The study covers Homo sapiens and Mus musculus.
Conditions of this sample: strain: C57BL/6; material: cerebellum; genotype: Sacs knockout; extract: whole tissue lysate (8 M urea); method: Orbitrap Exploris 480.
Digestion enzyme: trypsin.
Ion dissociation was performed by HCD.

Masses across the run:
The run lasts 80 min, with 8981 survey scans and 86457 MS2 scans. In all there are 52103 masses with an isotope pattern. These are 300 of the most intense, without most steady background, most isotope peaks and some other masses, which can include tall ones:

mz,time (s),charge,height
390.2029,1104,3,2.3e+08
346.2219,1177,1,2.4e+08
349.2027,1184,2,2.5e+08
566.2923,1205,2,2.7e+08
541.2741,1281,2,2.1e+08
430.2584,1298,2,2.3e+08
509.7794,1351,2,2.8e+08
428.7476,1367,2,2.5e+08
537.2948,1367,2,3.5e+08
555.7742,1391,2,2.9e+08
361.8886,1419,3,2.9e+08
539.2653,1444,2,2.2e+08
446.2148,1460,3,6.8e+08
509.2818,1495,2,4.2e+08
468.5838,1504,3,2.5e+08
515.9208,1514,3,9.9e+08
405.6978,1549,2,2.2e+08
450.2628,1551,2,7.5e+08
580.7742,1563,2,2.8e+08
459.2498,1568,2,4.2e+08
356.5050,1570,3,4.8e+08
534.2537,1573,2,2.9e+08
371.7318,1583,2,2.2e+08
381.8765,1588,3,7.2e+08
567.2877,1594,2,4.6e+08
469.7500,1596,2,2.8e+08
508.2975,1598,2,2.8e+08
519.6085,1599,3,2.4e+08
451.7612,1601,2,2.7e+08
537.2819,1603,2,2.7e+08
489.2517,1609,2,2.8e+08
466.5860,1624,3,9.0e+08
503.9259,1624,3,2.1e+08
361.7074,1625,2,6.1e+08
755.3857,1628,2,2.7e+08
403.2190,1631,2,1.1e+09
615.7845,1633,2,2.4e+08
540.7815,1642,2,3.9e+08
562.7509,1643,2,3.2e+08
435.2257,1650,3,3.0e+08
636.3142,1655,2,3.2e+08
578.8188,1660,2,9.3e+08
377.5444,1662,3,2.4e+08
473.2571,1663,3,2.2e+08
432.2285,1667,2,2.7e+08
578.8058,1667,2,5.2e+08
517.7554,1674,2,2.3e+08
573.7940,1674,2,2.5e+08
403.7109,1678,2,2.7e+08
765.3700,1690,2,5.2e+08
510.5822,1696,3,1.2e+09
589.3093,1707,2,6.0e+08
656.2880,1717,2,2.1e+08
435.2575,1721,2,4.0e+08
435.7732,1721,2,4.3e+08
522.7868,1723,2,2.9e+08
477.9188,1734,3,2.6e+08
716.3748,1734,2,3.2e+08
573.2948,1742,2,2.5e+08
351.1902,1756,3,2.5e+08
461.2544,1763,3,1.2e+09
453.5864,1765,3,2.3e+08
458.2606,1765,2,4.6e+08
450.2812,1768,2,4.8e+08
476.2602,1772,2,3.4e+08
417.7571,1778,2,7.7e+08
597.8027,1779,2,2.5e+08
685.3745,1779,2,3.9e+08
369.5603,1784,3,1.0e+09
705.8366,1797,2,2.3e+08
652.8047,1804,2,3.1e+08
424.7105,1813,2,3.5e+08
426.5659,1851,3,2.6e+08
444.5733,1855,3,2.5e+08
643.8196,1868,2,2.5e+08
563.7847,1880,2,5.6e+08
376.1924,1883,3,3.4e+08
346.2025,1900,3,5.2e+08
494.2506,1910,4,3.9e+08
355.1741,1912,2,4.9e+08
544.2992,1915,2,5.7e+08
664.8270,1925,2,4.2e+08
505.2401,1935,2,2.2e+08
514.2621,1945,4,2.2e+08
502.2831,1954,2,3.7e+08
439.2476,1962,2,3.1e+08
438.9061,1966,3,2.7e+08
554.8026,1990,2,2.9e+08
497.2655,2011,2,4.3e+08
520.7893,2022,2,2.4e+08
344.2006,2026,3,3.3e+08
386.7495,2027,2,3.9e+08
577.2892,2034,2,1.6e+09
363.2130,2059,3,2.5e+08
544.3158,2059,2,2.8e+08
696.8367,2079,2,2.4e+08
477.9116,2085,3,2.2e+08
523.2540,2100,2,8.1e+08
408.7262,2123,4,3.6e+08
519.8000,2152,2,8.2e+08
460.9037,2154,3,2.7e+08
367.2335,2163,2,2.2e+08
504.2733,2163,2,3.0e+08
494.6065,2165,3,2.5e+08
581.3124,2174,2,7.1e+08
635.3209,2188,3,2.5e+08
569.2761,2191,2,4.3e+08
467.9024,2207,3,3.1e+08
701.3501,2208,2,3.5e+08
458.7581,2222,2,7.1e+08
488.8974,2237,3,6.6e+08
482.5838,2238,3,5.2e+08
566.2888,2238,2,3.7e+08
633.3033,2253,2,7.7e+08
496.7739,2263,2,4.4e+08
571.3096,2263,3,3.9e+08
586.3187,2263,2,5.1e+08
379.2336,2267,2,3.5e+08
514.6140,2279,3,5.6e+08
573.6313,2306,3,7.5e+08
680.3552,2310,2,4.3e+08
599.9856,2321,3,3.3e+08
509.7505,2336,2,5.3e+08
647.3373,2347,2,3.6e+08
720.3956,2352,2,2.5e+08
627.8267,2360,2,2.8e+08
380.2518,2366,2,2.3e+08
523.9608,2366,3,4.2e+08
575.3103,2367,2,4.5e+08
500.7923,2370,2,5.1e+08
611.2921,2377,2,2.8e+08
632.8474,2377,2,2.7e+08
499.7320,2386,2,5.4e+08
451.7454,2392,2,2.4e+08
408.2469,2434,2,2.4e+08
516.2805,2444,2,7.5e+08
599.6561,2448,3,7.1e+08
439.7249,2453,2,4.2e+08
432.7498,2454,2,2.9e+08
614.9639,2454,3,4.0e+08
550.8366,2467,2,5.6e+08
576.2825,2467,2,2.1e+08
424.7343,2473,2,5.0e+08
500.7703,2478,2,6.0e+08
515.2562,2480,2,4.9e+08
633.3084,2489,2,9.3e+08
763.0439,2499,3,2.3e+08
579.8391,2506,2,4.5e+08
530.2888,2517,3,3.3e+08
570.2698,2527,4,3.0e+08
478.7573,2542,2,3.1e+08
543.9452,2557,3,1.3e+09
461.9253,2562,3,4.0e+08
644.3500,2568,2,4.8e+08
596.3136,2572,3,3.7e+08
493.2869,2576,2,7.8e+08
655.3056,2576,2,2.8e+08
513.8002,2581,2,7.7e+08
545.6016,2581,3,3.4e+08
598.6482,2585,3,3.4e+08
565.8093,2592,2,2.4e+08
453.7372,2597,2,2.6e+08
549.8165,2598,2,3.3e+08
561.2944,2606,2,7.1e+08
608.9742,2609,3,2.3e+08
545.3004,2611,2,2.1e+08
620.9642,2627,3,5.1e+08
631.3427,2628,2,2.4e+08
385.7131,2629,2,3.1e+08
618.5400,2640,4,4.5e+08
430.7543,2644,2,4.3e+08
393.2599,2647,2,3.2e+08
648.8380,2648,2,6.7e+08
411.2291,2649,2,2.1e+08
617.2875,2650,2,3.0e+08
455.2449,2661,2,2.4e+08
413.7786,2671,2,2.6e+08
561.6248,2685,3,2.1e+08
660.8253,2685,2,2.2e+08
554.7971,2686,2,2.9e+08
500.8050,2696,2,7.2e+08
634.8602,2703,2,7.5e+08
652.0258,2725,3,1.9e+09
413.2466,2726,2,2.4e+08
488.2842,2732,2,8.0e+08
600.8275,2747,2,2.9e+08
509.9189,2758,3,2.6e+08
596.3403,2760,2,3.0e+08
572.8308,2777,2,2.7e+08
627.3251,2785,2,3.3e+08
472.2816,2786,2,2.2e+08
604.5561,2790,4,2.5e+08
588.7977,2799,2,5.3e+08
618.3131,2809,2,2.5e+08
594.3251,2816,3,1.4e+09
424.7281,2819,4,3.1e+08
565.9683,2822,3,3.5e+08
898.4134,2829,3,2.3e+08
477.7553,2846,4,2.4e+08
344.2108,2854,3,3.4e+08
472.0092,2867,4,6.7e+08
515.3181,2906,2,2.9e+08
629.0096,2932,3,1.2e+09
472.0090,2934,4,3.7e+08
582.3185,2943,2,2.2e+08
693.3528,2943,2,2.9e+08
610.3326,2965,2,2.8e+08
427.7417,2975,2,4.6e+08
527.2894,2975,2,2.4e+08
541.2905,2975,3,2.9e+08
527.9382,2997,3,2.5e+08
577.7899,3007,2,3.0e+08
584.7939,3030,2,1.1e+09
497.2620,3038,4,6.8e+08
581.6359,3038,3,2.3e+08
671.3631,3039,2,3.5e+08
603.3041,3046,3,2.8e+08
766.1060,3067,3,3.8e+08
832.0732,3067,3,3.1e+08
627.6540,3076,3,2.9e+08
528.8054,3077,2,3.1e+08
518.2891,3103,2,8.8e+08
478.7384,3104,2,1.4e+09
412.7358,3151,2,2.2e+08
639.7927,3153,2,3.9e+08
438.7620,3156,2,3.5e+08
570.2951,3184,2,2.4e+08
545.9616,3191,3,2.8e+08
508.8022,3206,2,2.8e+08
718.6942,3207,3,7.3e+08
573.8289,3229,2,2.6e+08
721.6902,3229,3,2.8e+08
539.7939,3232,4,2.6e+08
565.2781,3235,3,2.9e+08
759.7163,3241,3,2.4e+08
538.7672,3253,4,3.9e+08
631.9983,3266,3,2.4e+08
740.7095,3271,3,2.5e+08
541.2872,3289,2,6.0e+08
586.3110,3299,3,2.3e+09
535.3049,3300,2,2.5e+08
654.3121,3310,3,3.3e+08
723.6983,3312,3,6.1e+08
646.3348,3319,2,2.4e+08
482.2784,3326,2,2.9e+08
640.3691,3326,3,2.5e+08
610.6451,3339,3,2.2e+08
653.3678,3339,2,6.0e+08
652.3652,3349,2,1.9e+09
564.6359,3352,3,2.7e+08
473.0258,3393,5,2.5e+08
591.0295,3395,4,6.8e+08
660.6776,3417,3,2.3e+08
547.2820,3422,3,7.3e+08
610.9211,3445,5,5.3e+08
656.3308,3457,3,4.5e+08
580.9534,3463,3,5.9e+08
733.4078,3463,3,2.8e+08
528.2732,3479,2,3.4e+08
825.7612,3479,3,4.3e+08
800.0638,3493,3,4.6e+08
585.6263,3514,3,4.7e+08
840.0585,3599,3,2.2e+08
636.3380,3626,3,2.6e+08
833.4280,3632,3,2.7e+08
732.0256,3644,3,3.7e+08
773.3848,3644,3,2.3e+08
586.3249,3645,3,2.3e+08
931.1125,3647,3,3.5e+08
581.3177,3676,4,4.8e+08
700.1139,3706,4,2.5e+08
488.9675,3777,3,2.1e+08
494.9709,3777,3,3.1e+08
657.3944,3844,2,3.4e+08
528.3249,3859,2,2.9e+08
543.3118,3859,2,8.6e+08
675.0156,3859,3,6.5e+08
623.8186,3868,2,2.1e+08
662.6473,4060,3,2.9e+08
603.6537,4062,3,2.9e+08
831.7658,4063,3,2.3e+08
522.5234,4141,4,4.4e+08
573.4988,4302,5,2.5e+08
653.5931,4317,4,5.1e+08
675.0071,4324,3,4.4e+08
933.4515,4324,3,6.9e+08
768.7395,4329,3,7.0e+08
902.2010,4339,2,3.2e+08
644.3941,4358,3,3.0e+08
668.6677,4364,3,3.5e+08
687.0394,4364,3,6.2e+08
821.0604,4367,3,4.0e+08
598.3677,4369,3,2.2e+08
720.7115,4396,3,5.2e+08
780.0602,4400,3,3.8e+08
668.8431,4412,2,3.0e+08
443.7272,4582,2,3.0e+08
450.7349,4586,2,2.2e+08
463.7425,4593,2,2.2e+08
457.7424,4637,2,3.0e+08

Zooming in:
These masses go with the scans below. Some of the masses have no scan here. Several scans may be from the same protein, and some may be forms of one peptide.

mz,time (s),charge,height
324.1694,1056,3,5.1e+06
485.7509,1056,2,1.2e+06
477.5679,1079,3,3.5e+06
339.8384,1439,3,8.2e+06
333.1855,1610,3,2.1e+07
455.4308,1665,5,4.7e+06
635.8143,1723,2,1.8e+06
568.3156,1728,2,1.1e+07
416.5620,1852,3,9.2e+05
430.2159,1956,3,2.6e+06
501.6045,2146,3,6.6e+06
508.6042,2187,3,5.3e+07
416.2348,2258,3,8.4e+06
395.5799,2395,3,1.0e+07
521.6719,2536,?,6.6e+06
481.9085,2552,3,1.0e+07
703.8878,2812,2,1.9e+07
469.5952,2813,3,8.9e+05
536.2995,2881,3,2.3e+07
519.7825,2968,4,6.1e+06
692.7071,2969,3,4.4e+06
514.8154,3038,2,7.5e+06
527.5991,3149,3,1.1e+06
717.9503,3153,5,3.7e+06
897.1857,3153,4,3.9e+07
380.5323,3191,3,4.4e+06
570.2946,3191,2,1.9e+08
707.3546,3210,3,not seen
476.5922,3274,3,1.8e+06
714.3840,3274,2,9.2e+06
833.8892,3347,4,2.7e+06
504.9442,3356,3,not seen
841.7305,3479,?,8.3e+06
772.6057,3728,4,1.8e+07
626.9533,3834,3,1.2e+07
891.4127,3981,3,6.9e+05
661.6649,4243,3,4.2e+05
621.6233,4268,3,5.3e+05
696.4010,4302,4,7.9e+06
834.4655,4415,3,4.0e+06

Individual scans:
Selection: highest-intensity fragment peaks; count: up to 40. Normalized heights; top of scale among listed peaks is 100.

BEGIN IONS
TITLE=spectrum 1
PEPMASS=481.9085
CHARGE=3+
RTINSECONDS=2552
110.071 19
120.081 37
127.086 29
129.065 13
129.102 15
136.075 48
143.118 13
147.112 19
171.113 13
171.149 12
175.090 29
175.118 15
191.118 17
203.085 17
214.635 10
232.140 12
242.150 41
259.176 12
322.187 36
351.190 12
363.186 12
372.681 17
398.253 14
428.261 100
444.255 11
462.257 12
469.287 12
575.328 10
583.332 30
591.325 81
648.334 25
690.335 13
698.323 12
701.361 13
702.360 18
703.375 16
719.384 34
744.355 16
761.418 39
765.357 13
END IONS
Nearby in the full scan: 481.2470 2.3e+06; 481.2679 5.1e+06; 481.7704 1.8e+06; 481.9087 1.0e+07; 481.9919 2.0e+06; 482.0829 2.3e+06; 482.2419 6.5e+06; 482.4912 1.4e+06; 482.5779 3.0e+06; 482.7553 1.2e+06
Candidate: RQLANYNFDFR
Match confidence: 99%
Assigned peaks:
imm(F): 120.081
imm(Y): 136.075
y1: 175.118
b3-NH3++: 191.118
y2: 322.187
b3: 398.253
b4: 469.287
b5: 583.332
y5: 698.323

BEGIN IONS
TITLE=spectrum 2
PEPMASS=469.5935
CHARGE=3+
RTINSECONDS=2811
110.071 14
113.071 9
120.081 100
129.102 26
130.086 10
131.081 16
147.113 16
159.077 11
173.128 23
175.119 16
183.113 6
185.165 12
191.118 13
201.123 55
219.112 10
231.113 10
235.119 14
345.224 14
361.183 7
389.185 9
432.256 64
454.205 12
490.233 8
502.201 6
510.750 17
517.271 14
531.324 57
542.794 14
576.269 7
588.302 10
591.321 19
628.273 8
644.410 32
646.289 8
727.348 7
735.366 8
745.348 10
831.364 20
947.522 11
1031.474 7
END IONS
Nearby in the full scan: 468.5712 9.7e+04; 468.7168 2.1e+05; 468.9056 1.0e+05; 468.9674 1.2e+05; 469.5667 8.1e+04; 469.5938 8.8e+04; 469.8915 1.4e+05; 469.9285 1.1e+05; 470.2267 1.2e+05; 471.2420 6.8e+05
Candidate: M[Oxidation]LQTSSVLVSGLR
Match confidence: 99%
Assigned peaks:
y1: 175.119
y3: 345.224
b3: 389.185
y4: 432.256
b4: 490.233
y5: 531.324
y6: 644.410
b6-H2O: 646.289
b7-H2O: 745.348

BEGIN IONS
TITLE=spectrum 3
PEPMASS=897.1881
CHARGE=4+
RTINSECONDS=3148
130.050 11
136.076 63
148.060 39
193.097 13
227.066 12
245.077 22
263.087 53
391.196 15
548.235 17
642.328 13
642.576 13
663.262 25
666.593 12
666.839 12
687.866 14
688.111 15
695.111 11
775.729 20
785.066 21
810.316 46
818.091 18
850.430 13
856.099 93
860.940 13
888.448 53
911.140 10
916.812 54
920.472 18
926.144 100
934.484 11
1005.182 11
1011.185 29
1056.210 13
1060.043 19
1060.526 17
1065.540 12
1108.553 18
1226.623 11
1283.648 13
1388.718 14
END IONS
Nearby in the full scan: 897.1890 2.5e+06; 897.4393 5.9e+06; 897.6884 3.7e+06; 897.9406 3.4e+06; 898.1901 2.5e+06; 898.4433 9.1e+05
Candidate: IRTKPFPWGDGNHTLFHNPHVNPLPTGYEDE
Match confidence: 90%
Assigned peaks:
y1-H2O: 130.050
imm(Y): 136.076
y1: 148.060
y2-H2O: 245.077
y2: 263.087
internal-PTGYE: 548.235
internal-PTGYED: 663.262
b20+++: 785.066
y7: 810.316
b21+++: 818.091
b22+++: 856.099
b15++: 860.940
b23+++: 888.448
b24+++: 926.144
b16++: 934.484
b27+++: 1011.185
b18++: 1060.043
b28+++: 1065.540
b19++: 1108.553
b21++: 1226.623
b22++: 1283.648
b24++: 1388.718

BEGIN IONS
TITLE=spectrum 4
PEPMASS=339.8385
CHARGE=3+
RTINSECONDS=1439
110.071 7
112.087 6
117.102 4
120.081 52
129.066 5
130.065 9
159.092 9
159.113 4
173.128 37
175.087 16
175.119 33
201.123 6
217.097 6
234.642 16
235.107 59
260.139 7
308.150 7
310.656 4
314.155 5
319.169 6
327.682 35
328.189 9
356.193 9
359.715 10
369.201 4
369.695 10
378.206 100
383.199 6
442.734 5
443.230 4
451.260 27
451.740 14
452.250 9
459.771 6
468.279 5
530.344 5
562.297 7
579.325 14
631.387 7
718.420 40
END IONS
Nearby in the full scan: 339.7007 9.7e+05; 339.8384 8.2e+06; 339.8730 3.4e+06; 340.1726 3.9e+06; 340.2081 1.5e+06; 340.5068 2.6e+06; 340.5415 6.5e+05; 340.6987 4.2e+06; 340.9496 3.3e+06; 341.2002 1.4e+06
Candidate: DFTWHRR
Match confidence: 99%
Assigned peaks:
imm(H): 110.071
imm(R-NH3): 112.087
imm(F): 120.081
imm(W): 159.092
y1: 175.119
y3++: 234.642
a2: 235.107
y4-NH3++: 319.169
y4++: 327.682
y5-H2O++: 369.201
y5-NH3++: 369.695
y5++: 378.206
y6-H2O++: 442.734
y6-NH3++: 443.230
y6++: 451.740
y3: 468.279

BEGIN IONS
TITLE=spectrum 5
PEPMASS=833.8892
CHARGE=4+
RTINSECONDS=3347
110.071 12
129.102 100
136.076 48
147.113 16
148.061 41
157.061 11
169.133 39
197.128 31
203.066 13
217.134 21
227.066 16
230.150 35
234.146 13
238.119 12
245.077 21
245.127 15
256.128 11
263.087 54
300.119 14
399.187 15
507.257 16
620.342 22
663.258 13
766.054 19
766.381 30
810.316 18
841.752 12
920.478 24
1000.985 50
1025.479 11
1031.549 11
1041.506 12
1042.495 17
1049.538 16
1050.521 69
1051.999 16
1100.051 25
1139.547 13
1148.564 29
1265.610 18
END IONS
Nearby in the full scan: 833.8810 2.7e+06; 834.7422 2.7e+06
Candidate: unassigned

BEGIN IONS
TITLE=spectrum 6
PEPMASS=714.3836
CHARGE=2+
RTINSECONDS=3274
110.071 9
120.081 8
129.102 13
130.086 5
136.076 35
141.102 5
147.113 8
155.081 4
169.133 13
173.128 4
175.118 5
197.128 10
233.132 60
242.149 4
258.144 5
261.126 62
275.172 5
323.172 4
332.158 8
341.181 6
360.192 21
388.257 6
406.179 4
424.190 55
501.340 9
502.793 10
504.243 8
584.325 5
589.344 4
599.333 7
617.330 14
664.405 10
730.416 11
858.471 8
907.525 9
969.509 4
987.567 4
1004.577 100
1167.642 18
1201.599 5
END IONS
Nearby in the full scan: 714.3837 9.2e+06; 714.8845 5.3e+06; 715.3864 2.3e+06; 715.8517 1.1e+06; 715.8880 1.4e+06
Candidate: M[Oxidation]LYPGSVYLLQK
Match confidence: 99%
Assigned peaks:
y1-H2O: 129.102
y1-NH3: 130.086
imm(Y): 136.076
y1: 147.113
internal-PG: 155.081
b2-CH4SO: 197.128
a2: 233.132
internal-LQ: 242.149
y2-NH3: 258.144
b2: 261.126
y2: 275.172
internal-PGSV: 341.181
b3-CH4SO: 360.192
y3: 388.257
b3-H2O: 406.179
b3: 424.190
y4: 501.340
y9++: 502.793
internal-PGSVY: 504.243
y10++: 584.325
internal-PGSVYL: 617.330
y5: 664.405
y8: 907.525
y9: 1004.577
y10: 1167.642

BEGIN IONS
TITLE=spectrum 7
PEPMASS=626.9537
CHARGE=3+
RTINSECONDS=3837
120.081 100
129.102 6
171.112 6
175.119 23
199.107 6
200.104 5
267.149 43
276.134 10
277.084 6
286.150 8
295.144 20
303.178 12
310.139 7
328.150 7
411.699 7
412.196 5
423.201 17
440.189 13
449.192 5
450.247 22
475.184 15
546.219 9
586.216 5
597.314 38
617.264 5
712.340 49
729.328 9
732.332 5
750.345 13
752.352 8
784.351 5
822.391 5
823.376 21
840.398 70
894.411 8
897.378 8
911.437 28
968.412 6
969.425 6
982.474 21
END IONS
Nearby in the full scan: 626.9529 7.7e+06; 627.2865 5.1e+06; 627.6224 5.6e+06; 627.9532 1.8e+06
Candidate: FFQPTEM[Oxidation]AAQDFFQR
Match confidence: 99%
Assigned peaks:
imm(F): 120.081
internal-PT-CO: 171.112
y1: 175.119
internal-PT: 199.107
internal-AQ: 200.104
a2: 267.149
internal-FQ: 276.134
internal-EM[Oxidation]: 277.084
y2-NH3: 286.150
b2: 295.144
y2: 303.178
internal-PTE-H2O: 310.139
internal-PTE: 328.150
y6-H2O++: 411.699
b3: 423.201
y3: 450.247
internal-PTEM[Oxidation]: 475.184
internal-PTEM[Oxidation]A: 546.219
y4: 597.314
internal-PTEM[Oxidation]AA: 617.264
y5: 712.340
b6-H2O: 732.332
b6: 750.345
y13-NH3++: 784.351
y6-H2O: 822.391
y6-NH3: 823.376
y6: 840.398
y7-NH3: 894.411
b7: 897.378
y7: 911.437
b8: 968.412
y8: 982.474

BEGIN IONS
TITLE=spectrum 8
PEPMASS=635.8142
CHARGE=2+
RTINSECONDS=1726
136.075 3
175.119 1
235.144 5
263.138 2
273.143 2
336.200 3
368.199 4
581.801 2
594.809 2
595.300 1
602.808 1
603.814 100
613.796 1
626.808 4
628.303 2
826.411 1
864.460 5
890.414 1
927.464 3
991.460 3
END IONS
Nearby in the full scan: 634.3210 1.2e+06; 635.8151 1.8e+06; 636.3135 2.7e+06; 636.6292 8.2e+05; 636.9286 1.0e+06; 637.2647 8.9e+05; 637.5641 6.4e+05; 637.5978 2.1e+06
Candidate: VYTGDRTVM[Oxidation]GR
Match confidence: 85%
Assigned peaks:
imm(Y): 136.075
y1: 175.119
a2: 235.144
b2: 263.138
y6-CH4SO++: 336.200
y6++: 368.199
precursor-CH4SO++: 603.814
precursor-H2O++: 626.808
y8-NH3: 890.414
y9-NH3: 991.460

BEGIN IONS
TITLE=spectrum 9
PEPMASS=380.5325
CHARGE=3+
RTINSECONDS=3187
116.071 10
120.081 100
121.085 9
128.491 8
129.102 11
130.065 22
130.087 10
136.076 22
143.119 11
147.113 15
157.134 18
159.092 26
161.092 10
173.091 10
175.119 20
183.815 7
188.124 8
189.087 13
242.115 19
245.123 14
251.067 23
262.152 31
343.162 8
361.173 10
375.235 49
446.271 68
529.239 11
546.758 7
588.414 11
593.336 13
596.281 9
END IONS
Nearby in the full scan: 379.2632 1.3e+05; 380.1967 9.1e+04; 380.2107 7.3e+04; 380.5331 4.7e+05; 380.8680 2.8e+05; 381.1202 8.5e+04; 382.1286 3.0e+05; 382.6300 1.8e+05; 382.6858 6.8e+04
Candidate: TSATWFALSR
Match confidence: 99%
Assigned peaks:
imm(F): 120.081
imm(F) isotope: 121.085
imm(W): 159.092
a2: 161.092
internal-AT: 173.091
y1: 175.119
y3++: 188.124
b2: 189.087
b3-H2O: 242.115
y2-NH3: 245.123
y2: 262.152
b4-H2O: 343.162
b4: 361.173
y3: 375.235
y4: 446.271
b5-H2O: 529.239
y5: 593.336

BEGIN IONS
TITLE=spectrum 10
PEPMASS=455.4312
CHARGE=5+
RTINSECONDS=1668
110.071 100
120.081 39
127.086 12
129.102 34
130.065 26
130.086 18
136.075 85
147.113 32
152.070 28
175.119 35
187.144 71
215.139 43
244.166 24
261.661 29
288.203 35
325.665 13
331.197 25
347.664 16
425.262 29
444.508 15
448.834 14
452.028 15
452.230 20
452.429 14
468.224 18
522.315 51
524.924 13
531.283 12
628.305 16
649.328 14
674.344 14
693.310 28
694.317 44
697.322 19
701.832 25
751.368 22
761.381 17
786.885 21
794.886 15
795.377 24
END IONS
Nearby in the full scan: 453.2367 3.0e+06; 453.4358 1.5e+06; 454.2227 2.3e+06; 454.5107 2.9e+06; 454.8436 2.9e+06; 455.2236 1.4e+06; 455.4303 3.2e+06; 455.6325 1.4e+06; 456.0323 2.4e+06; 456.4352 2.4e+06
Candidate: unidentified

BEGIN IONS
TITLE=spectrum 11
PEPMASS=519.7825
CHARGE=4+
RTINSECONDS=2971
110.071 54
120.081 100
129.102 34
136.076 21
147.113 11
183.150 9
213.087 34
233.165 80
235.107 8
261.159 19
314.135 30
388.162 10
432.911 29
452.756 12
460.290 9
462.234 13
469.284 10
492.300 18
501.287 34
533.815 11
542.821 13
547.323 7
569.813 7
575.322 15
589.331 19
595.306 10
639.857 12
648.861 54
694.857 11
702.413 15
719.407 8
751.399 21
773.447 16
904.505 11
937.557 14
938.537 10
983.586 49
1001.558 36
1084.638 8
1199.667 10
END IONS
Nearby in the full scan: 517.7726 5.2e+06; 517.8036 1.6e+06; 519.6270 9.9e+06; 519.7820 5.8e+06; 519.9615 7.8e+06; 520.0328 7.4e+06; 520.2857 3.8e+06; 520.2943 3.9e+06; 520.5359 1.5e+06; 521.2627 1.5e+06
Candidate: KADFILSYHPPIFRPM[Oxidation]K
Match confidence: 90%
Assigned peaks:
imm(H): 110.071
imm(F): 120.081
y1-H2O: 129.102
imm(Y): 136.076
y1: 147.113
internal-SYH: 388.162
y7++: 452.756
b4: 462.234
y8-CH4SO++: 469.284
y8++: 501.287
a5: 547.323
y9++: 569.813
b5: 575.322
y11++: 694.857
y12-CH4SO++: 719.407
y12++: 751.399
y7: 904.505
y8-CH4SO: 937.557
y8: 1001.558
Further peaks fit a co-eluting peptide: LFPDTPLALEANKK, 3+, precursor 519.63. Ions: b2 261.159, y4 460.290, y5 589.331, y6 702.413, y7 773.447, y9 983.586, y10 1084.638, y11 1199.667

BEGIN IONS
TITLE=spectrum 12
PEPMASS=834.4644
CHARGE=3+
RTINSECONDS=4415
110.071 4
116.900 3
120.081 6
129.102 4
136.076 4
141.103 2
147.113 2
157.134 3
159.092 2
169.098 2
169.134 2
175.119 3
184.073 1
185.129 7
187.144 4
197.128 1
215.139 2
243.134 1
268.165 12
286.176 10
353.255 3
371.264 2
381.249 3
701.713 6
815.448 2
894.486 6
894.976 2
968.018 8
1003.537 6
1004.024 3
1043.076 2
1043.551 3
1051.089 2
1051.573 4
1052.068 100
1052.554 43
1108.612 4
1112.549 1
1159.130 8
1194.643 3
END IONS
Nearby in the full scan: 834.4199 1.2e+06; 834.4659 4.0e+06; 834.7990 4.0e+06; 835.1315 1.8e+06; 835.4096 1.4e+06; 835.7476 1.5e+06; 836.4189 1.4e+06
Candidate: IATIPAFGTIMETVIQRELLER
Match confidence: 90%
Assigned peaks:
imm(F): 120.081
internal-PA-CO: 141.103
a2: 157.134
internal-PA: 169.098
y1: 175.119
b2: 185.129
internal-TI-CO: 187.144
internal-TI-H2O: 197.128
internal-TI: 215.139
internal-EL: 243.134
b3-H2O: 268.165
b3: 286.176
b4-H2O: 381.249
y13++: 815.448
y15++: 894.486
y16++: 968.018
y17++: 1003.537
b19++: 1043.076
y18-NH3++: 1043.551
y18++: 1052.068
y19++: 1108.612
y20++: 1159.130
y21++: 1194.643

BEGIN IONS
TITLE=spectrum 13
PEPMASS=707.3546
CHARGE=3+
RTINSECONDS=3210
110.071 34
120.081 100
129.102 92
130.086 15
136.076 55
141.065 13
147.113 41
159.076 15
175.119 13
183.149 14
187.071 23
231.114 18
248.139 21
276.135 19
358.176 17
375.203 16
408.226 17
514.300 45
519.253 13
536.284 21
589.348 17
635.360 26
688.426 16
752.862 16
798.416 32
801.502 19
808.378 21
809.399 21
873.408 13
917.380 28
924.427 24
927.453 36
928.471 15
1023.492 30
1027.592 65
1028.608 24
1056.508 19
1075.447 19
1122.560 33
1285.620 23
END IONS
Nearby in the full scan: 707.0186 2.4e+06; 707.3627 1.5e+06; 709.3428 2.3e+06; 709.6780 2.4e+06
Candidate: QFVLQC[Carbamidomethyl]DSDPELVQWKK
Match confidence: 99%
Assigned peaks:
imm(F): 120.081
y1-H2O: 129.102
y1-NH3: 130.086
y1: 147.113
a2: 248.139
b2: 276.135
b3-NH3: 358.176
b3: 375.203
y8++: 514.300
y4: 589.348
y5: 688.426
y12++: 752.862
y6: 801.502
y13-NH3++: 808.378
b7-H2O: 873.408
y8: 1027.592
b9-H2O: 1075.447
Further peaks fit a co-eluting peptide: ADETKDEQFEEYVQNFK, 3+, precursor 707.32. Ions: b2 187.071, y3 408.226, y4 536.284, y6 798.416, b8 917.380, y7 927.453, y8 1056.508

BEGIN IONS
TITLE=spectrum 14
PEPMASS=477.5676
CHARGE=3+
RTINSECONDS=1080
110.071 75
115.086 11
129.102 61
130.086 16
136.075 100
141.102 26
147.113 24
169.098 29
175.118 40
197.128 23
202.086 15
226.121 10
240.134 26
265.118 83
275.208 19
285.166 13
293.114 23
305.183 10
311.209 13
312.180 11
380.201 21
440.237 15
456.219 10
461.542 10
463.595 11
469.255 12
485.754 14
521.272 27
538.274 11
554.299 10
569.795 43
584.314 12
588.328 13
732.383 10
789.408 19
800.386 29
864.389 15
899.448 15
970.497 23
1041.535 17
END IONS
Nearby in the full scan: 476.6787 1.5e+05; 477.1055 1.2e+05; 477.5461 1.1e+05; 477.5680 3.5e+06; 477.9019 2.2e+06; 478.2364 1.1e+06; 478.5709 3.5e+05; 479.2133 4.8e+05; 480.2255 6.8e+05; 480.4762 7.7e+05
Candidate: YEPAAVSEHGDKK
Match confidence: 99%
Assigned peaks:
imm(H): 110.071
y1-H2O: 129.102
y1-NH3: 130.086
imm(Y): 136.075
internal-PA-CO: 141.102
y1: 147.113
internal-PA: 169.098
internal-PAA: 240.134
a2: 265.118
y2: 275.208
b2: 293.114
y11+++: 380.201
y9++: 485.754
y10++: 521.272
y11++: 569.795
y5: 584.314
y7: 800.386
y8: 899.448
y9: 970.497
y10: 1041.535

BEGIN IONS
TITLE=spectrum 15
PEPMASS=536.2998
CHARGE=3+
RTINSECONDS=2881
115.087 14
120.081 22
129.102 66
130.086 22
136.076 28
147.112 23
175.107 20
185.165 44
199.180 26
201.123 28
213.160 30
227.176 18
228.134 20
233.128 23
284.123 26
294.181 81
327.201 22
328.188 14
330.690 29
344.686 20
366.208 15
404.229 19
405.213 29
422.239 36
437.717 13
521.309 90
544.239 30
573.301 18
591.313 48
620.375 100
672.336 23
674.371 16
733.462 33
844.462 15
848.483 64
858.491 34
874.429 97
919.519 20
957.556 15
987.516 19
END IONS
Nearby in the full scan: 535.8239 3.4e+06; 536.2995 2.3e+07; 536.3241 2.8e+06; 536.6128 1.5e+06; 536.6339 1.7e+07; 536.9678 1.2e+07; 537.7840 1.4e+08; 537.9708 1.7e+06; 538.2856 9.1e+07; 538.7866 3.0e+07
Candidate: TTKPYPADIVVQFK
Match confidence: 99%
Assigned peaks:
imm(F): 120.081
y1-H2O: 129.102
y1-NH3: 130.086
imm(Y): 136.076
y1: 147.112
a2: 175.107
internal-IV-CO: 185.165
internal-IV: 213.160
internal-VQ: 228.134
internal-PAD: 284.123
y2: 294.181
internal-TKP: 327.201
internal-DIV: 328.188
b6++: 344.686
y3-H2O: 404.229
y3-NH3: 405.213
y3: 422.239
b8++: 437.717
y4: 521.309
internal-PYPAD: 544.239
b5-H2O: 573.301
b5: 591.313
y5: 620.375
y6: 733.462
y7: 848.483
b8: 874.429
y8: 919.519
b9: 987.516

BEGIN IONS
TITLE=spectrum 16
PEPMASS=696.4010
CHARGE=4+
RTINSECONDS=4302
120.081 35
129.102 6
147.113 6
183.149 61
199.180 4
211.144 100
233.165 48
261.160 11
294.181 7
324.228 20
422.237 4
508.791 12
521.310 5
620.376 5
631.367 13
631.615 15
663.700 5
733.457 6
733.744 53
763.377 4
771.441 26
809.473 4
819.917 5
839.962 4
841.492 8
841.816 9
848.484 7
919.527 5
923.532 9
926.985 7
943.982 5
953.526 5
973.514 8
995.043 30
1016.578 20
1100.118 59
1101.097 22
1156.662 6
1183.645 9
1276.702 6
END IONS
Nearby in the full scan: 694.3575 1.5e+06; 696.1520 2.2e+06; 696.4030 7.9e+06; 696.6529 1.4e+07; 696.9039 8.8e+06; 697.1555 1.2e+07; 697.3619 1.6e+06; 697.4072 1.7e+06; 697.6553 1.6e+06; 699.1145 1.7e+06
Relative to scan 15, the neutral mass is about 1175.70 Da heavier. Shared peaks include that scan's y1, y2, y3, y4, y5, y6, y7 and y8.
Candidate: FIPLIPIPERTTKPYPADIVVQFK
Match confidence: 99%
Assigned peaks:
imm(F): 120.081
y1-H2O: 129.102
y1: 147.113
internal-IP-CO: 183.149
internal-IP: 211.144
a2: 233.165
b2: 261.160
y2: 294.181
internal-IPL: 324.228
y3: 422.237
y9++: 508.791
y4: 521.310
y5: 620.376
y22++++: 631.367
y22++++ isotope: 631.615
y17+++: 663.700
y6: 733.457
y19+++: 733.744
y20+++: 771.441
y22+++: 841.492
y7: 848.484
y8: 919.527
b16-H2O++: 923.532
y17++: 995.043
y9: 1016.578
y19++: 1100.118
y20++: 1156.662
y11: 1276.702

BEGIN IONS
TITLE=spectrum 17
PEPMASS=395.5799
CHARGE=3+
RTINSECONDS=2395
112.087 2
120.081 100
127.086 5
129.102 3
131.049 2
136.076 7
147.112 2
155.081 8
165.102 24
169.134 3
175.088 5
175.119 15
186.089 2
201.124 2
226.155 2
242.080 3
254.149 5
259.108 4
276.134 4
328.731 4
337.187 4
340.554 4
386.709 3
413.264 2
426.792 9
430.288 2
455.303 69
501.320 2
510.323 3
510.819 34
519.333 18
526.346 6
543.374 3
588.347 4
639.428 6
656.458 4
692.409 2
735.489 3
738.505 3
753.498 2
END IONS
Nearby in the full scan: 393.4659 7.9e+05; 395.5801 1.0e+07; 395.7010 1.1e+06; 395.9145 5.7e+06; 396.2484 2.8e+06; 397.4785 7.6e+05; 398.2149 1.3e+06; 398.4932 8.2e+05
Candidate: FQGPVLLVRR
Match confidence: 99%
Assigned peaks:
imm(R-NH3): 112.087
imm(F): 120.081
internal-GP-CO: 127.086
internal-GP: 155.081
y1: 175.119
internal-QG: 186.089
internal-GPV: 254.149
b2-NH3: 259.108
b2: 276.134
y5++: 328.731
y3-NH3: 413.264
y7++: 426.792
y3: 430.288
y8++: 455.303
y9-NH3++: 510.819
y9++: 519.333
y4-NH3: 526.346
y4: 543.374
y5-NH3: 639.428
y5: 656.458
y6-NH3: 738.505

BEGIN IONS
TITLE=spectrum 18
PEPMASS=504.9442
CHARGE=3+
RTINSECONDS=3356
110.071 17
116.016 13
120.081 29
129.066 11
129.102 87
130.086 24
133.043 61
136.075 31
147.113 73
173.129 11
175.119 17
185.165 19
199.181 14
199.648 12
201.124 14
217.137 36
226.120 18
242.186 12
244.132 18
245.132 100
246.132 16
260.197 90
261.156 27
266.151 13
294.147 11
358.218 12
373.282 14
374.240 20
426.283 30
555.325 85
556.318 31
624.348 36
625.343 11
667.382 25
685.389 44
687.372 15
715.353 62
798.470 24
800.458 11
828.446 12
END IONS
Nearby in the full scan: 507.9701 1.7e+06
Candidate: GRLVEC[Carbamidomethyl]LET[Dehydrated]VLNK
Match confidence: 65%
Competing matches: GRLVEC[Carbamidomethyl]LE[Dehydrated]TVLNK 25%
Assigned peaks for the leading candidate:
y1-H2O: 129.102
y1-NH3: 130.086
imm(C(cam)): 133.043
y1: 147.113
y2-NH3: 244.132
y2: 261.156
y3: 374.240
b4: 426.283
b5: 555.325
y6-H2O: 667.382
y6: 685.389
b6: 715.353
y7: 798.470
b7: 828.446

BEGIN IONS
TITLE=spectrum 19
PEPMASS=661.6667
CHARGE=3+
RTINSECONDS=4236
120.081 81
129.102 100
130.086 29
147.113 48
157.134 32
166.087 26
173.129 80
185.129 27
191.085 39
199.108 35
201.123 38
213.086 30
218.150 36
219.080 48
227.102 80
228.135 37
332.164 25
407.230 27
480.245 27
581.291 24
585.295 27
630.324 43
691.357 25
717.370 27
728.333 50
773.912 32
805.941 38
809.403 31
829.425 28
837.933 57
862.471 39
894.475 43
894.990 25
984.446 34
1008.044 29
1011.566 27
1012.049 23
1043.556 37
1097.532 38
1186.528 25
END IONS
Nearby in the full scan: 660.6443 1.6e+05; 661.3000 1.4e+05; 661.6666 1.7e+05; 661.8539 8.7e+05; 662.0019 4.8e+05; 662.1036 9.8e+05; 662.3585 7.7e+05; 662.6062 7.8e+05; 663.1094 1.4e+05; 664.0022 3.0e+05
Candidate: SLPASLVEPDFVM[Oxidation]TDFAK
Match confidence: 90%
Assigned peaks:
imm(F): 120.081
y1-H2O: 129.102
y1-NH3: 130.086
y1: 147.113
a2: 173.129
b2: 201.123
y2: 218.150
y4: 480.245
y5: 581.291
y6: 728.333
y10: 1186.528

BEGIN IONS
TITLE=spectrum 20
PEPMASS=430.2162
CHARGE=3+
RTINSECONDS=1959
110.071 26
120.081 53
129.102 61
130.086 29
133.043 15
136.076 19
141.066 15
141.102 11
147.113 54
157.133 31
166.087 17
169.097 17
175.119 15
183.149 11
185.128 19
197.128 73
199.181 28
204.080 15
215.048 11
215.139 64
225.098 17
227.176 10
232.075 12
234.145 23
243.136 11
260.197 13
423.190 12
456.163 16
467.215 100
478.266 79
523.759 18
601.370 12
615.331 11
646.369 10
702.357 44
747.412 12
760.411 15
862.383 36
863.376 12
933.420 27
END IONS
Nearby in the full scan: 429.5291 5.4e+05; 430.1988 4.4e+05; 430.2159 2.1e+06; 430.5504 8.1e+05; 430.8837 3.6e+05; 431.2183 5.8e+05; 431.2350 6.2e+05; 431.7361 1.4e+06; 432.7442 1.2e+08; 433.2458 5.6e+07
Candidate: ELLAC[Carbamidomethyl]SHPFSK
Match confidence: 99%
Assigned peaks:
imm(H): 110.071
imm(F): 120.081
y1-H2O: 129.102
y1-NH3: 130.086
imm(C(cam)): 133.043
y1: 147.113
internal-LA-CO: 157.133
internal-LA: 185.128
internal-LL-CO: 199.181
internal-AC[Carbamidomethyl]-CO: 204.080
a2: 215.139
internal-SH: 225.098
internal-LL: 227.176
internal-AC[Carbamidomethyl]: 232.075
y2: 234.145
b2: 243.136
y7-NH3++: 423.190
internal-AC[Carbamidomethyl]SH: 456.163
y8++: 467.215
y4: 478.266
y9++: 523.759
y5: 615.331
y6: 702.357
y7: 862.383
y8: 933.420

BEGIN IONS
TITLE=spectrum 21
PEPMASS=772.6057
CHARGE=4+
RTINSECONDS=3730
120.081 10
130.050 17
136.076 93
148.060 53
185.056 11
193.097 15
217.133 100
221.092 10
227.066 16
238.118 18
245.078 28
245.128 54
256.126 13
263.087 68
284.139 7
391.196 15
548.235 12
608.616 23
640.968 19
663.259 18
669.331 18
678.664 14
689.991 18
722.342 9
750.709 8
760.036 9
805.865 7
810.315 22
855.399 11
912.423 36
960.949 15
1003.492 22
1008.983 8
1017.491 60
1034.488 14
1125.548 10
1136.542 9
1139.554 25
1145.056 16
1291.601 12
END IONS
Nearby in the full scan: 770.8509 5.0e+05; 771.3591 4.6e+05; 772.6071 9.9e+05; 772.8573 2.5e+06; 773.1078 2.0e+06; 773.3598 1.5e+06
Relative to scan 3, the neutral mass is about 498.33 Da lighter. The peaks in common include scan 3's y1, y2 and y7. Shifted by that mass, divided by the ion's charge: scan 3's b22++ to 1034.488 (b18++ here), b22+++ to 689.991 (b18+++ here), b23+++ to 722.342 (b19+++ here), b24++ to 1139.554 (b20++ here), b24+++ to 760.036 (b20+++ here).
Candidate: PFPWGDGNHTLFHNPHVNPLPTGYEDE
Match confidence: 60%
Assigned peaks:
imm(F): 120.081
y1-H2O: 130.050
imm(Y): 136.076
y1: 148.060
internal-GY-CO: 193.097
a2: 217.133
internal-GY: 221.092
y2-H2O: 245.078
b2: 245.128
y2: 263.087
internal-PW: 284.139
internal-PTGYE: 548.235
internal-PTGYED: 663.259
b18+++: 689.991
b19+++: 722.342
b20+++: 760.036
y7: 810.315
b18++: 1034.488
b20++: 1139.554

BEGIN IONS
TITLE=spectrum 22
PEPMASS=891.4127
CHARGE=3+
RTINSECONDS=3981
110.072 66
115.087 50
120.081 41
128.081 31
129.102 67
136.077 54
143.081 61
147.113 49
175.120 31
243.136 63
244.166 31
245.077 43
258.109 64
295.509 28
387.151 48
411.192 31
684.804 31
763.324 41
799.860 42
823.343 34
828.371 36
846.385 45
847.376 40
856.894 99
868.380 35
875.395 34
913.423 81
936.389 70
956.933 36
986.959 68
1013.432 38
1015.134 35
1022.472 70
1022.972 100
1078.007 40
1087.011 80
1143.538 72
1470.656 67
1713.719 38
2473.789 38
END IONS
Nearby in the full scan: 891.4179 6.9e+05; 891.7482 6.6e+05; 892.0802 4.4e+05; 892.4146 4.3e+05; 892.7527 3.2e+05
Candidate: AADELEAFLGGGAPGSRHPGGGDYEEL
Match confidence: 90%
Assigned peaks:
imm(H): 110.072
a2: 115.087
imm(F): 120.081
imm(Y): 136.077
b2: 143.081
y2-H2O: 243.136
internal-DE: 245.077
b3: 258.109
b4: 387.151
y16++: 799.860
y17++: 828.371
b8: 847.376
y19++: 913.423
y9: 936.389
y20++: 986.959
y21++: 1022.472
y21++ isotope: 1022.972
y22++: 1087.011
y23++: 1143.538
y14: 1470.656

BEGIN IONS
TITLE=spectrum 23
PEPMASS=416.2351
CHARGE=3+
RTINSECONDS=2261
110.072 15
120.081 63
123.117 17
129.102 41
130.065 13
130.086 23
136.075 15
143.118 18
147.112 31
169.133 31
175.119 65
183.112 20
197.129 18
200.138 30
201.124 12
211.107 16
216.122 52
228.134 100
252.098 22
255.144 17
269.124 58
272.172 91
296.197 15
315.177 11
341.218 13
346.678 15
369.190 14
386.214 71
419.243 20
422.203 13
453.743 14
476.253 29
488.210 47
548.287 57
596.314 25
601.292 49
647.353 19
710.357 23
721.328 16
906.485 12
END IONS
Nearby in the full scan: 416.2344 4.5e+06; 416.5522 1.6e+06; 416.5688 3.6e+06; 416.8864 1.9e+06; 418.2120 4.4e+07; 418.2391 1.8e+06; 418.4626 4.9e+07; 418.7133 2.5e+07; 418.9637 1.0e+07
Candidate: LNIPVNQ[Ammonia-loss]VNPR
Match confidence: 40%
Competing matches: LNIPVN[Ammonia-loss]QVNPR 30%
Assigned peaks for the leading candidate:
y1: 175.119
a2: 200.138
b2-NH3: 211.107
b2: 228.134
y2-NH3: 255.144
y2: 272.172
b3: 341.218
y3-NH3: 369.190
y3: 386.214
internal-PVNQ[Ammonia-loss]: 422.203
y8++: 453.743
y5: 596.314
y6: 710.357
y8: 906.485

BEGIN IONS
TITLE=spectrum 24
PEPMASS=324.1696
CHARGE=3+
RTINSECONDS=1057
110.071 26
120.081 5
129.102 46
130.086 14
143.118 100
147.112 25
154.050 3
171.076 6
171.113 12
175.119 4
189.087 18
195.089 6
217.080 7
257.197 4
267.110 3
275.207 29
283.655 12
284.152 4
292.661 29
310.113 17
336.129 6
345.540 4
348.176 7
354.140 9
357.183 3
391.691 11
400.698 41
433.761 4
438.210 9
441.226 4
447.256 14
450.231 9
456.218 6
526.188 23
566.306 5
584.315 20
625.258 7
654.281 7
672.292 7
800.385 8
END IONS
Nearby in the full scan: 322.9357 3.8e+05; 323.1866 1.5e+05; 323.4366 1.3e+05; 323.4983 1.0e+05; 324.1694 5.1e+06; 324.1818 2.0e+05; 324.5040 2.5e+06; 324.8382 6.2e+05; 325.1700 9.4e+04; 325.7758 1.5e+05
Compared with scan 14, this peptide measures about 460.19 Da lighter. Shared peaks include that scan's y1, y2, y5 and y7.
Candidate: AVSEHGDKK
Match confidence: 99%
Assigned peaks:
imm(H): 110.071
y1-H2O: 129.102
y1-NH3: 130.086
a2: 143.118
y1: 147.112
b2: 171.113
internal-SE-CO: 189.087
internal-HG: 195.089
internal-SE: 217.080
y2-H2O: 257.197
internal-EH: 267.110
y2: 275.207
y5-H2O++: 283.655
y5++: 292.661
internal-HGD: 310.113
internal-SEH-H2O: 336.129
y6-H2O++: 348.176
internal-SEH: 354.140
y6++: 357.183
y7-H2O++: 391.691
y7++: 400.698
internal-HGDK: 438.210
y8-H2O++: 441.226
y4: 447.256
y8++: 450.231
y5-H2O: 566.306
y5: 584.315
y7: 800.385

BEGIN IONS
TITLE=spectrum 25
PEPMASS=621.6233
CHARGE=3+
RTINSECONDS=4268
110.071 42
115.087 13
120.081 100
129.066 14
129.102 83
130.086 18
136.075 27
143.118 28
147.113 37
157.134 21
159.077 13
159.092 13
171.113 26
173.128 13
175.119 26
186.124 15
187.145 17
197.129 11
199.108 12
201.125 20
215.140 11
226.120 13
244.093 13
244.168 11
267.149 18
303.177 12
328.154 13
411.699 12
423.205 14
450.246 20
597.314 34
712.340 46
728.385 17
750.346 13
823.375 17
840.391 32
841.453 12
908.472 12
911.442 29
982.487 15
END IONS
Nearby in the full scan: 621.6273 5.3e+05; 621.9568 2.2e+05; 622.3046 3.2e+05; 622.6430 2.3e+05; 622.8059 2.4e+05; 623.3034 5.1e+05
Relative to scan 7, this peptide measures about 15.99 Da lighter. Recurring here: that scan's b6, y1, y2, y3, y4, y5, y6 and y7.
Candidate: FFQPTEMAAQDFFQR
Match confidence: 99%
Assigned peaks:
imm(F): 120.081
internal-PT-CO: 171.113
y1: 175.119
internal-PT: 199.108
internal-QP: 226.120
internal-QD: 244.093
a2: 267.149
y2: 303.177
y6-H2O++: 411.699
b3: 423.205
y3: 450.246
y4: 597.314
y5: 712.340
b6: 750.346
y6-NH3: 823.375
y6: 840.391
y7: 911.442

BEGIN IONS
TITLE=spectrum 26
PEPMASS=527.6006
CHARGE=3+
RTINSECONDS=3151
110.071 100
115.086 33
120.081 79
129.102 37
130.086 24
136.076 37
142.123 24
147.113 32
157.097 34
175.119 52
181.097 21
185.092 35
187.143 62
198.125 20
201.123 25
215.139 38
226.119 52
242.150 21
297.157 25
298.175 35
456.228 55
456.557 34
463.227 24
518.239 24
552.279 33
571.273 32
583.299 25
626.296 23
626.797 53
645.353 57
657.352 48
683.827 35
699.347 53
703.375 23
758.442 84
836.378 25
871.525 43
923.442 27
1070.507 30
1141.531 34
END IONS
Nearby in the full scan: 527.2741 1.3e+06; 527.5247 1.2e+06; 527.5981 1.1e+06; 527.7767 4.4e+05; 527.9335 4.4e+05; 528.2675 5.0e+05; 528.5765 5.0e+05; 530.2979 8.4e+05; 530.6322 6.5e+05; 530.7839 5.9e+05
Candidate: LTPQAFSHFTFER
Match confidence: 99%
Assigned peaks:
imm(H): 110.071
imm(F): 120.081
y1: 175.119
a2: 187.143
b2: 215.139
y3++: 226.119
internal-PQA: 297.157
y4: 552.279
y9++: 571.273
y10-H2O++: 626.296
y10-NH3++: 626.797
y11++: 683.827
y5: 699.347
y7: 923.442
y8: 1070.507

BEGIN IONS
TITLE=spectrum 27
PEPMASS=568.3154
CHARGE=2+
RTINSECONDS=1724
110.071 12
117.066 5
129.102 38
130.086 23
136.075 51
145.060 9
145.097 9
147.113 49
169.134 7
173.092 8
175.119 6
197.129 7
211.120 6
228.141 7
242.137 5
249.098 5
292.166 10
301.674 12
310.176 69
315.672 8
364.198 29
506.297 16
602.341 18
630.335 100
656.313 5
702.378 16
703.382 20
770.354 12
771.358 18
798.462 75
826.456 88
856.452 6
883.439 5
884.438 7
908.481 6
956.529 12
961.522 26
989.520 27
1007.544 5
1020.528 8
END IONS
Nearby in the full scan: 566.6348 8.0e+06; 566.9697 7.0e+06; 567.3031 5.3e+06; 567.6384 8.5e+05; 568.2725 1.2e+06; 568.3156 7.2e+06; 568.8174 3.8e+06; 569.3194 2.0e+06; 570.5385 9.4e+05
Candidate: ARASPFPVYK
Match confidence: 99%
Assigned peaks:
y1-H2O: 129.102
y1-NH3: 130.086
imm(Y): 136.075
y1: 147.113
internal-PV-CO: 169.134
internal-PV: 197.129
b2-NH3: 211.120
b5++: 242.137
y2-H2O: 292.166
y2: 310.176
b6++: 315.672
b7++: 364.198
y4: 506.297
a6: 602.341
b6: 630.335
a8: 798.462
b8: 826.456
y8: 908.481
a9: 961.522
b9: 989.520

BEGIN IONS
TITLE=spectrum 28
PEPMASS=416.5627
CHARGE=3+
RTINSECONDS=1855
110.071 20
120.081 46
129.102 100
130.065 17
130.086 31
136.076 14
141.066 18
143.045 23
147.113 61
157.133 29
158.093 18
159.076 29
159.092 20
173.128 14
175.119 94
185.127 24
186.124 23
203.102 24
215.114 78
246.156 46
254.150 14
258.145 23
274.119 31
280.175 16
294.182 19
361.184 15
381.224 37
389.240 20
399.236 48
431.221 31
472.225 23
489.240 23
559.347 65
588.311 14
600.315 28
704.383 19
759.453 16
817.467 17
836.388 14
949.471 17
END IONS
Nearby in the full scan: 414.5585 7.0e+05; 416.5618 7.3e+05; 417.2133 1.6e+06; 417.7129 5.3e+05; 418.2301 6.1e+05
Candidate: LGKLEFAQDAR
Match confidence: 99%
Assigned peaks:
imm(F): 120.081
y1-NH3: 158.093
y1: 175.119
y2: 246.156
y3: 361.184
y4: 489.240
y7: 836.388
y8: 949.471

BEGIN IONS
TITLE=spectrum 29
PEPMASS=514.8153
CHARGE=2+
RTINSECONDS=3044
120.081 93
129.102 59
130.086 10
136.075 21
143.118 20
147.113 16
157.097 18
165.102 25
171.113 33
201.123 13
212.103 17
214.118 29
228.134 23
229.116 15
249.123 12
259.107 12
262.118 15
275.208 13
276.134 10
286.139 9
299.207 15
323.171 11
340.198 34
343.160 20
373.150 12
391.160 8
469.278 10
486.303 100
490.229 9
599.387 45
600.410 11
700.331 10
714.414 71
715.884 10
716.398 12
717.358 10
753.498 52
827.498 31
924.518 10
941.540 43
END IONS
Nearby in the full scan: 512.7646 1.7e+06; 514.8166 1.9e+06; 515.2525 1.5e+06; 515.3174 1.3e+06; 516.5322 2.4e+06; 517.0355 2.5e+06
Candidate: FQGPVLLVR
Match confidence: 60%
Assigned peaks:
imm(F): 120.081
b2-NH3: 259.107
b2: 276.134
y7: 753.498
Further peaks fit a co-eluting peptide: LGGVEFNIDLPNKK, 3+, precursor 515.29. Ions: y1 147.113, b2 171.113, b3 228.134, y2 275.208, y4 486.303, y5 599.387, y6 714.414, b7 717.358, y7 827.498, y8 941.540

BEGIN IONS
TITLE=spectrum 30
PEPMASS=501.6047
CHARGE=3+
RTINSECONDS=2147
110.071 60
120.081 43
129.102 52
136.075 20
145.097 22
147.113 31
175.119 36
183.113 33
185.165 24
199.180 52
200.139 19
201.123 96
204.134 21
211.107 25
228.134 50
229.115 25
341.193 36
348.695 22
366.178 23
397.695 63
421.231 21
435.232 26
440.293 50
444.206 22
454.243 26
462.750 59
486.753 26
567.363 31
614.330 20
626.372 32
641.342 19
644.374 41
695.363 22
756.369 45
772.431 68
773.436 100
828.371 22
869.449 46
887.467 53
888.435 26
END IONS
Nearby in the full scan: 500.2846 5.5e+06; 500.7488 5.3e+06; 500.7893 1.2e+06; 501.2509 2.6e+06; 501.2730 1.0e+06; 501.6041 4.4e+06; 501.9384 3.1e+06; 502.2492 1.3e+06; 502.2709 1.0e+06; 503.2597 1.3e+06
Candidate: ILDRC[Trioxidation]SSILLHGK
Match confidence: 35%
Assigned peaks:
imm(H): 110.071
y1-H2O: 129.102
y1: 147.113
a2: 199.180
y2: 204.134
y3: 341.193
y5: 567.363
y12++: 695.363

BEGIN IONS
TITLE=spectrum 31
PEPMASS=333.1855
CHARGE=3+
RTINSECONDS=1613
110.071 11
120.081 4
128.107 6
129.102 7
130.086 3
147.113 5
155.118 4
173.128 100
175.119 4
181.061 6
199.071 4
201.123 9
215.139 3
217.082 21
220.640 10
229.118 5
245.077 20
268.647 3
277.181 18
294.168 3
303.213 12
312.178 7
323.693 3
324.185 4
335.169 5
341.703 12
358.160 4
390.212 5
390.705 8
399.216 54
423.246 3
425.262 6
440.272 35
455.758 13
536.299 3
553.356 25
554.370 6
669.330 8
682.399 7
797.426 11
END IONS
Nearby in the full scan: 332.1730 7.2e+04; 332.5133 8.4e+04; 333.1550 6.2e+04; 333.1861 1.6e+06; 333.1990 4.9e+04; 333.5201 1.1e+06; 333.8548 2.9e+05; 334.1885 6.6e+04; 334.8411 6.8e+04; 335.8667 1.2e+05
Candidate: SLDELHRK
Match confidence: 99%
Assigned peaks:
imm(H): 110.071
y1-H2O: 129.102
y1-NH3: 130.086
y1: 147.113
a2: 173.128
b2: 201.123
internal-DE-CO: 217.082
y3++: 220.640
internal-LD: 229.118
internal-DE: 245.077
y4++: 277.181
internal-HR: 294.168
y2: 303.213
y5++: 341.703
internal-LDE: 358.160
y6-H2O++: 390.212
y6-NH3++: 390.705
y6++: 399.216
y3-NH3: 423.246
y3: 440.272
y7++: 455.758
y4: 553.356
y5: 682.399
y6: 797.426

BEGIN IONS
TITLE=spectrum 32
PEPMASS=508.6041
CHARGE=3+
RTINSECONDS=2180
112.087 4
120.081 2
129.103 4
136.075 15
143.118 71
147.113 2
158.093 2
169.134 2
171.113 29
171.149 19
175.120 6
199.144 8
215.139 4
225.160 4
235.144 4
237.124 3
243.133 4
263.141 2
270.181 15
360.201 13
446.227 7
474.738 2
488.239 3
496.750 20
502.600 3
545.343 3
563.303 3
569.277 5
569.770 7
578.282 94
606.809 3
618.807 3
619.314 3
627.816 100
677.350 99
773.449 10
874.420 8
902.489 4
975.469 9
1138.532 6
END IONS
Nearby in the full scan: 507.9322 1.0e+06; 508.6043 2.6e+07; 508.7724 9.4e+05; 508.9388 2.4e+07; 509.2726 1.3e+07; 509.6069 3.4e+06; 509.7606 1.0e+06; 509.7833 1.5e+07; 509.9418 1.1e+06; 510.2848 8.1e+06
Candidate: GIVVYTGDRTVMGR
Match confidence: 99%
Assigned peaks:
imm(R-NH3): 112.087
imm(Y): 136.075
a2: 143.118
y1-NH3: 158.093
b2: 171.113
internal-VV-CO: 171.149
y1: 175.120
internal-VV: 199.144
internal-VY-CO: 235.144
internal-VY: 263.141
b3: 270.181
y6++: 360.201
y8++: 446.227
y9-NH3++: 488.239
y9++: 496.750
precursor-H2O+++: 502.600
y10-H2O++: 569.277
y10-NH3++: 569.770
y10++: 578.282
y11-H2O++: 618.807
y11-H2O++ isotope: 619.314
y11++: 627.816
y12++: 677.350
y8-NH3: 874.420
y9-NH3: 975.469
y10-NH3: 1138.532

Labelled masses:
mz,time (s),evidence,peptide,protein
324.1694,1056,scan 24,AVSEHGDKK,Atp1a1
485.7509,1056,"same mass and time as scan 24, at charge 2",AVSEHGDKK,Atp1a1
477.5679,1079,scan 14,YEPAAVSEHGDKK,Atp1a1
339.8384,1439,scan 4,DFTWHRR,Cntn1
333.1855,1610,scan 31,SLDELHRK,Atp1a1
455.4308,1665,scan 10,unlabelled,-
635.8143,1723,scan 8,VYTGDRTVM[Oxidation]GR,Atp1a1
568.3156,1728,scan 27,ARASPFPVYK,Cntn1
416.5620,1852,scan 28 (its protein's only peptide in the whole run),LGKLEFAQDAR,Mical1 (rests on one peptide)
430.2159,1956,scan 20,ELLAC[Carbamidomethyl]SHPFSK,Grk2
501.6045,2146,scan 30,ILDRC[Trioxidation]SSILLHGK (only a guess),"Atp1a1, if the peptide is right"
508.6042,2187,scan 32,GIVVYTGDRTVMGR,Atp1a1
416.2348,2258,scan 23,LNIPVNQ[Ammonia-loss]VNPR (only a guess),"Atp1a1, if the peptide is right"
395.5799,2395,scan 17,FQGPVLLVRR,Abhd16a
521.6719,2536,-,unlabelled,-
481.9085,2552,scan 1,RQLANYNFDFR,Abhd16a
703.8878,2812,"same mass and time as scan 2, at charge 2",M[Oxidation]LQTSSVLVSGLR,Uba1
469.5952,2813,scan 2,M[Oxidation]LQTSSVLVSGLR,Uba1
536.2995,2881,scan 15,TTKPYPADIVVQFK,Cntn1
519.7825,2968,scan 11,KADFILSYHPPIFRPM[Oxidation]K,Nif3l1
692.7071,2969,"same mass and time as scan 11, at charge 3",KADFILSYHPPIFRPM[Oxidation]K,Nif3l1
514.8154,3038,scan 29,FQGPVLLVR (uncertain),"Abhd16a, if the peptide is right"
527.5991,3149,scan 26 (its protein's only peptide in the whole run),LTPQAFSHFTFER,Eef2k (rests on one peptide)
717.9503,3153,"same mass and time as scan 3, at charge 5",IRTKPFPWGDGNHTLFHNPHVNPLPTGYEDE,Cox6a1
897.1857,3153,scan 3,IRTKPFPWGDGNHTLFHNPHVNPLPTGYEDE,Cox6a1
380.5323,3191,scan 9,TSATWFALSR,Atp1a1
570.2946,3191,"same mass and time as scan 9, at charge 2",TSATWFALSR,Atp1a1
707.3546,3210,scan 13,QFVLQC[Carbamidomethyl]DSDPELVQWKK,Grk2
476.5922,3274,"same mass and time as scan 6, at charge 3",M[Oxidation]LYPGSVYLLQK,Abhd16a
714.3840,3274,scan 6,M[Oxidation]LYPGSVYLLQK,Abhd16a
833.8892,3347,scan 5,unlabelled,-
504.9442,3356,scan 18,GRLVEC[Carbamidomethyl]LET[Dehydrated]VLNK (site uncertain),Ap2a1
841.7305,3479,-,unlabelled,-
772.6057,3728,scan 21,PFPWGDGNHTLFHNPHVNPLPTGYEDE (uncertain),"Cox6a1, if the peptide is right"
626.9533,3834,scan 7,FFQPTEM[Oxidation]AAQDFFQR,Ap2a1
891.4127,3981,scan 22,AADELEAFLGGGAPGSRHPGGGDYEEL,Rabl6
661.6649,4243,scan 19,SLPASLVEPDFVM[Oxidation]TDFAK,Uba1
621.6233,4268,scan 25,FFQPTEMAAQDFFQR,Ap2a1
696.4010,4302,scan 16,FIPLIPIPERTTKPYPADIVVQFK,Cntn1
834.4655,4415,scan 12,IATIPAFGTIMETVIQRELLER,Relch

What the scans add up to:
- Scans 1, 6 and 17: 3 peptides of Phosphatidylserine lipase ABHD16A (Abhd16a, Q9Z1Q2). These scans cover residues 144-154, 220-231 and 418-427 of its 558 residues. Scan 29 may belong here too.
- Scans 2 and 19: 2 peptides of Ubiquitin-like modifier-activating enzyme 1 (Uba1, Q02053). These scans cover residues 69-81 and 305-322 of its 1058 residues.
- Scans 4, 15, 16 and 27: 4 peptides of Contactin-1 (Cntn1, P12960). These scans cover residues 21-27, 67-76 and 226-249 of its 1020 residues.
- Scans 7, 18 and 25: 2 peptides of AP-2 complex subunit alpha-1 (Ap2a1, P17426). These scans cover residues 278-290 and 864-878 of its 977 residues.
- Scans 8, 9, 14, 24, 31 and 32: 6 peptides of Sodium/potassium-transporting ATPase subunit alpha-1 (Atp1a1, Q8VDN2). These scans cover residues 10-22, 47-54, 256-269 and 414-423 of its 1023 residues. Scans 23 and 30 may belong here too.
- Scans 13 and 20: 2 peptides of Beta-adrenergic receptor kinase 1 (Grk2, Q99MK8). These scans cover residues 116-126 and 629-645 of its 689 residues.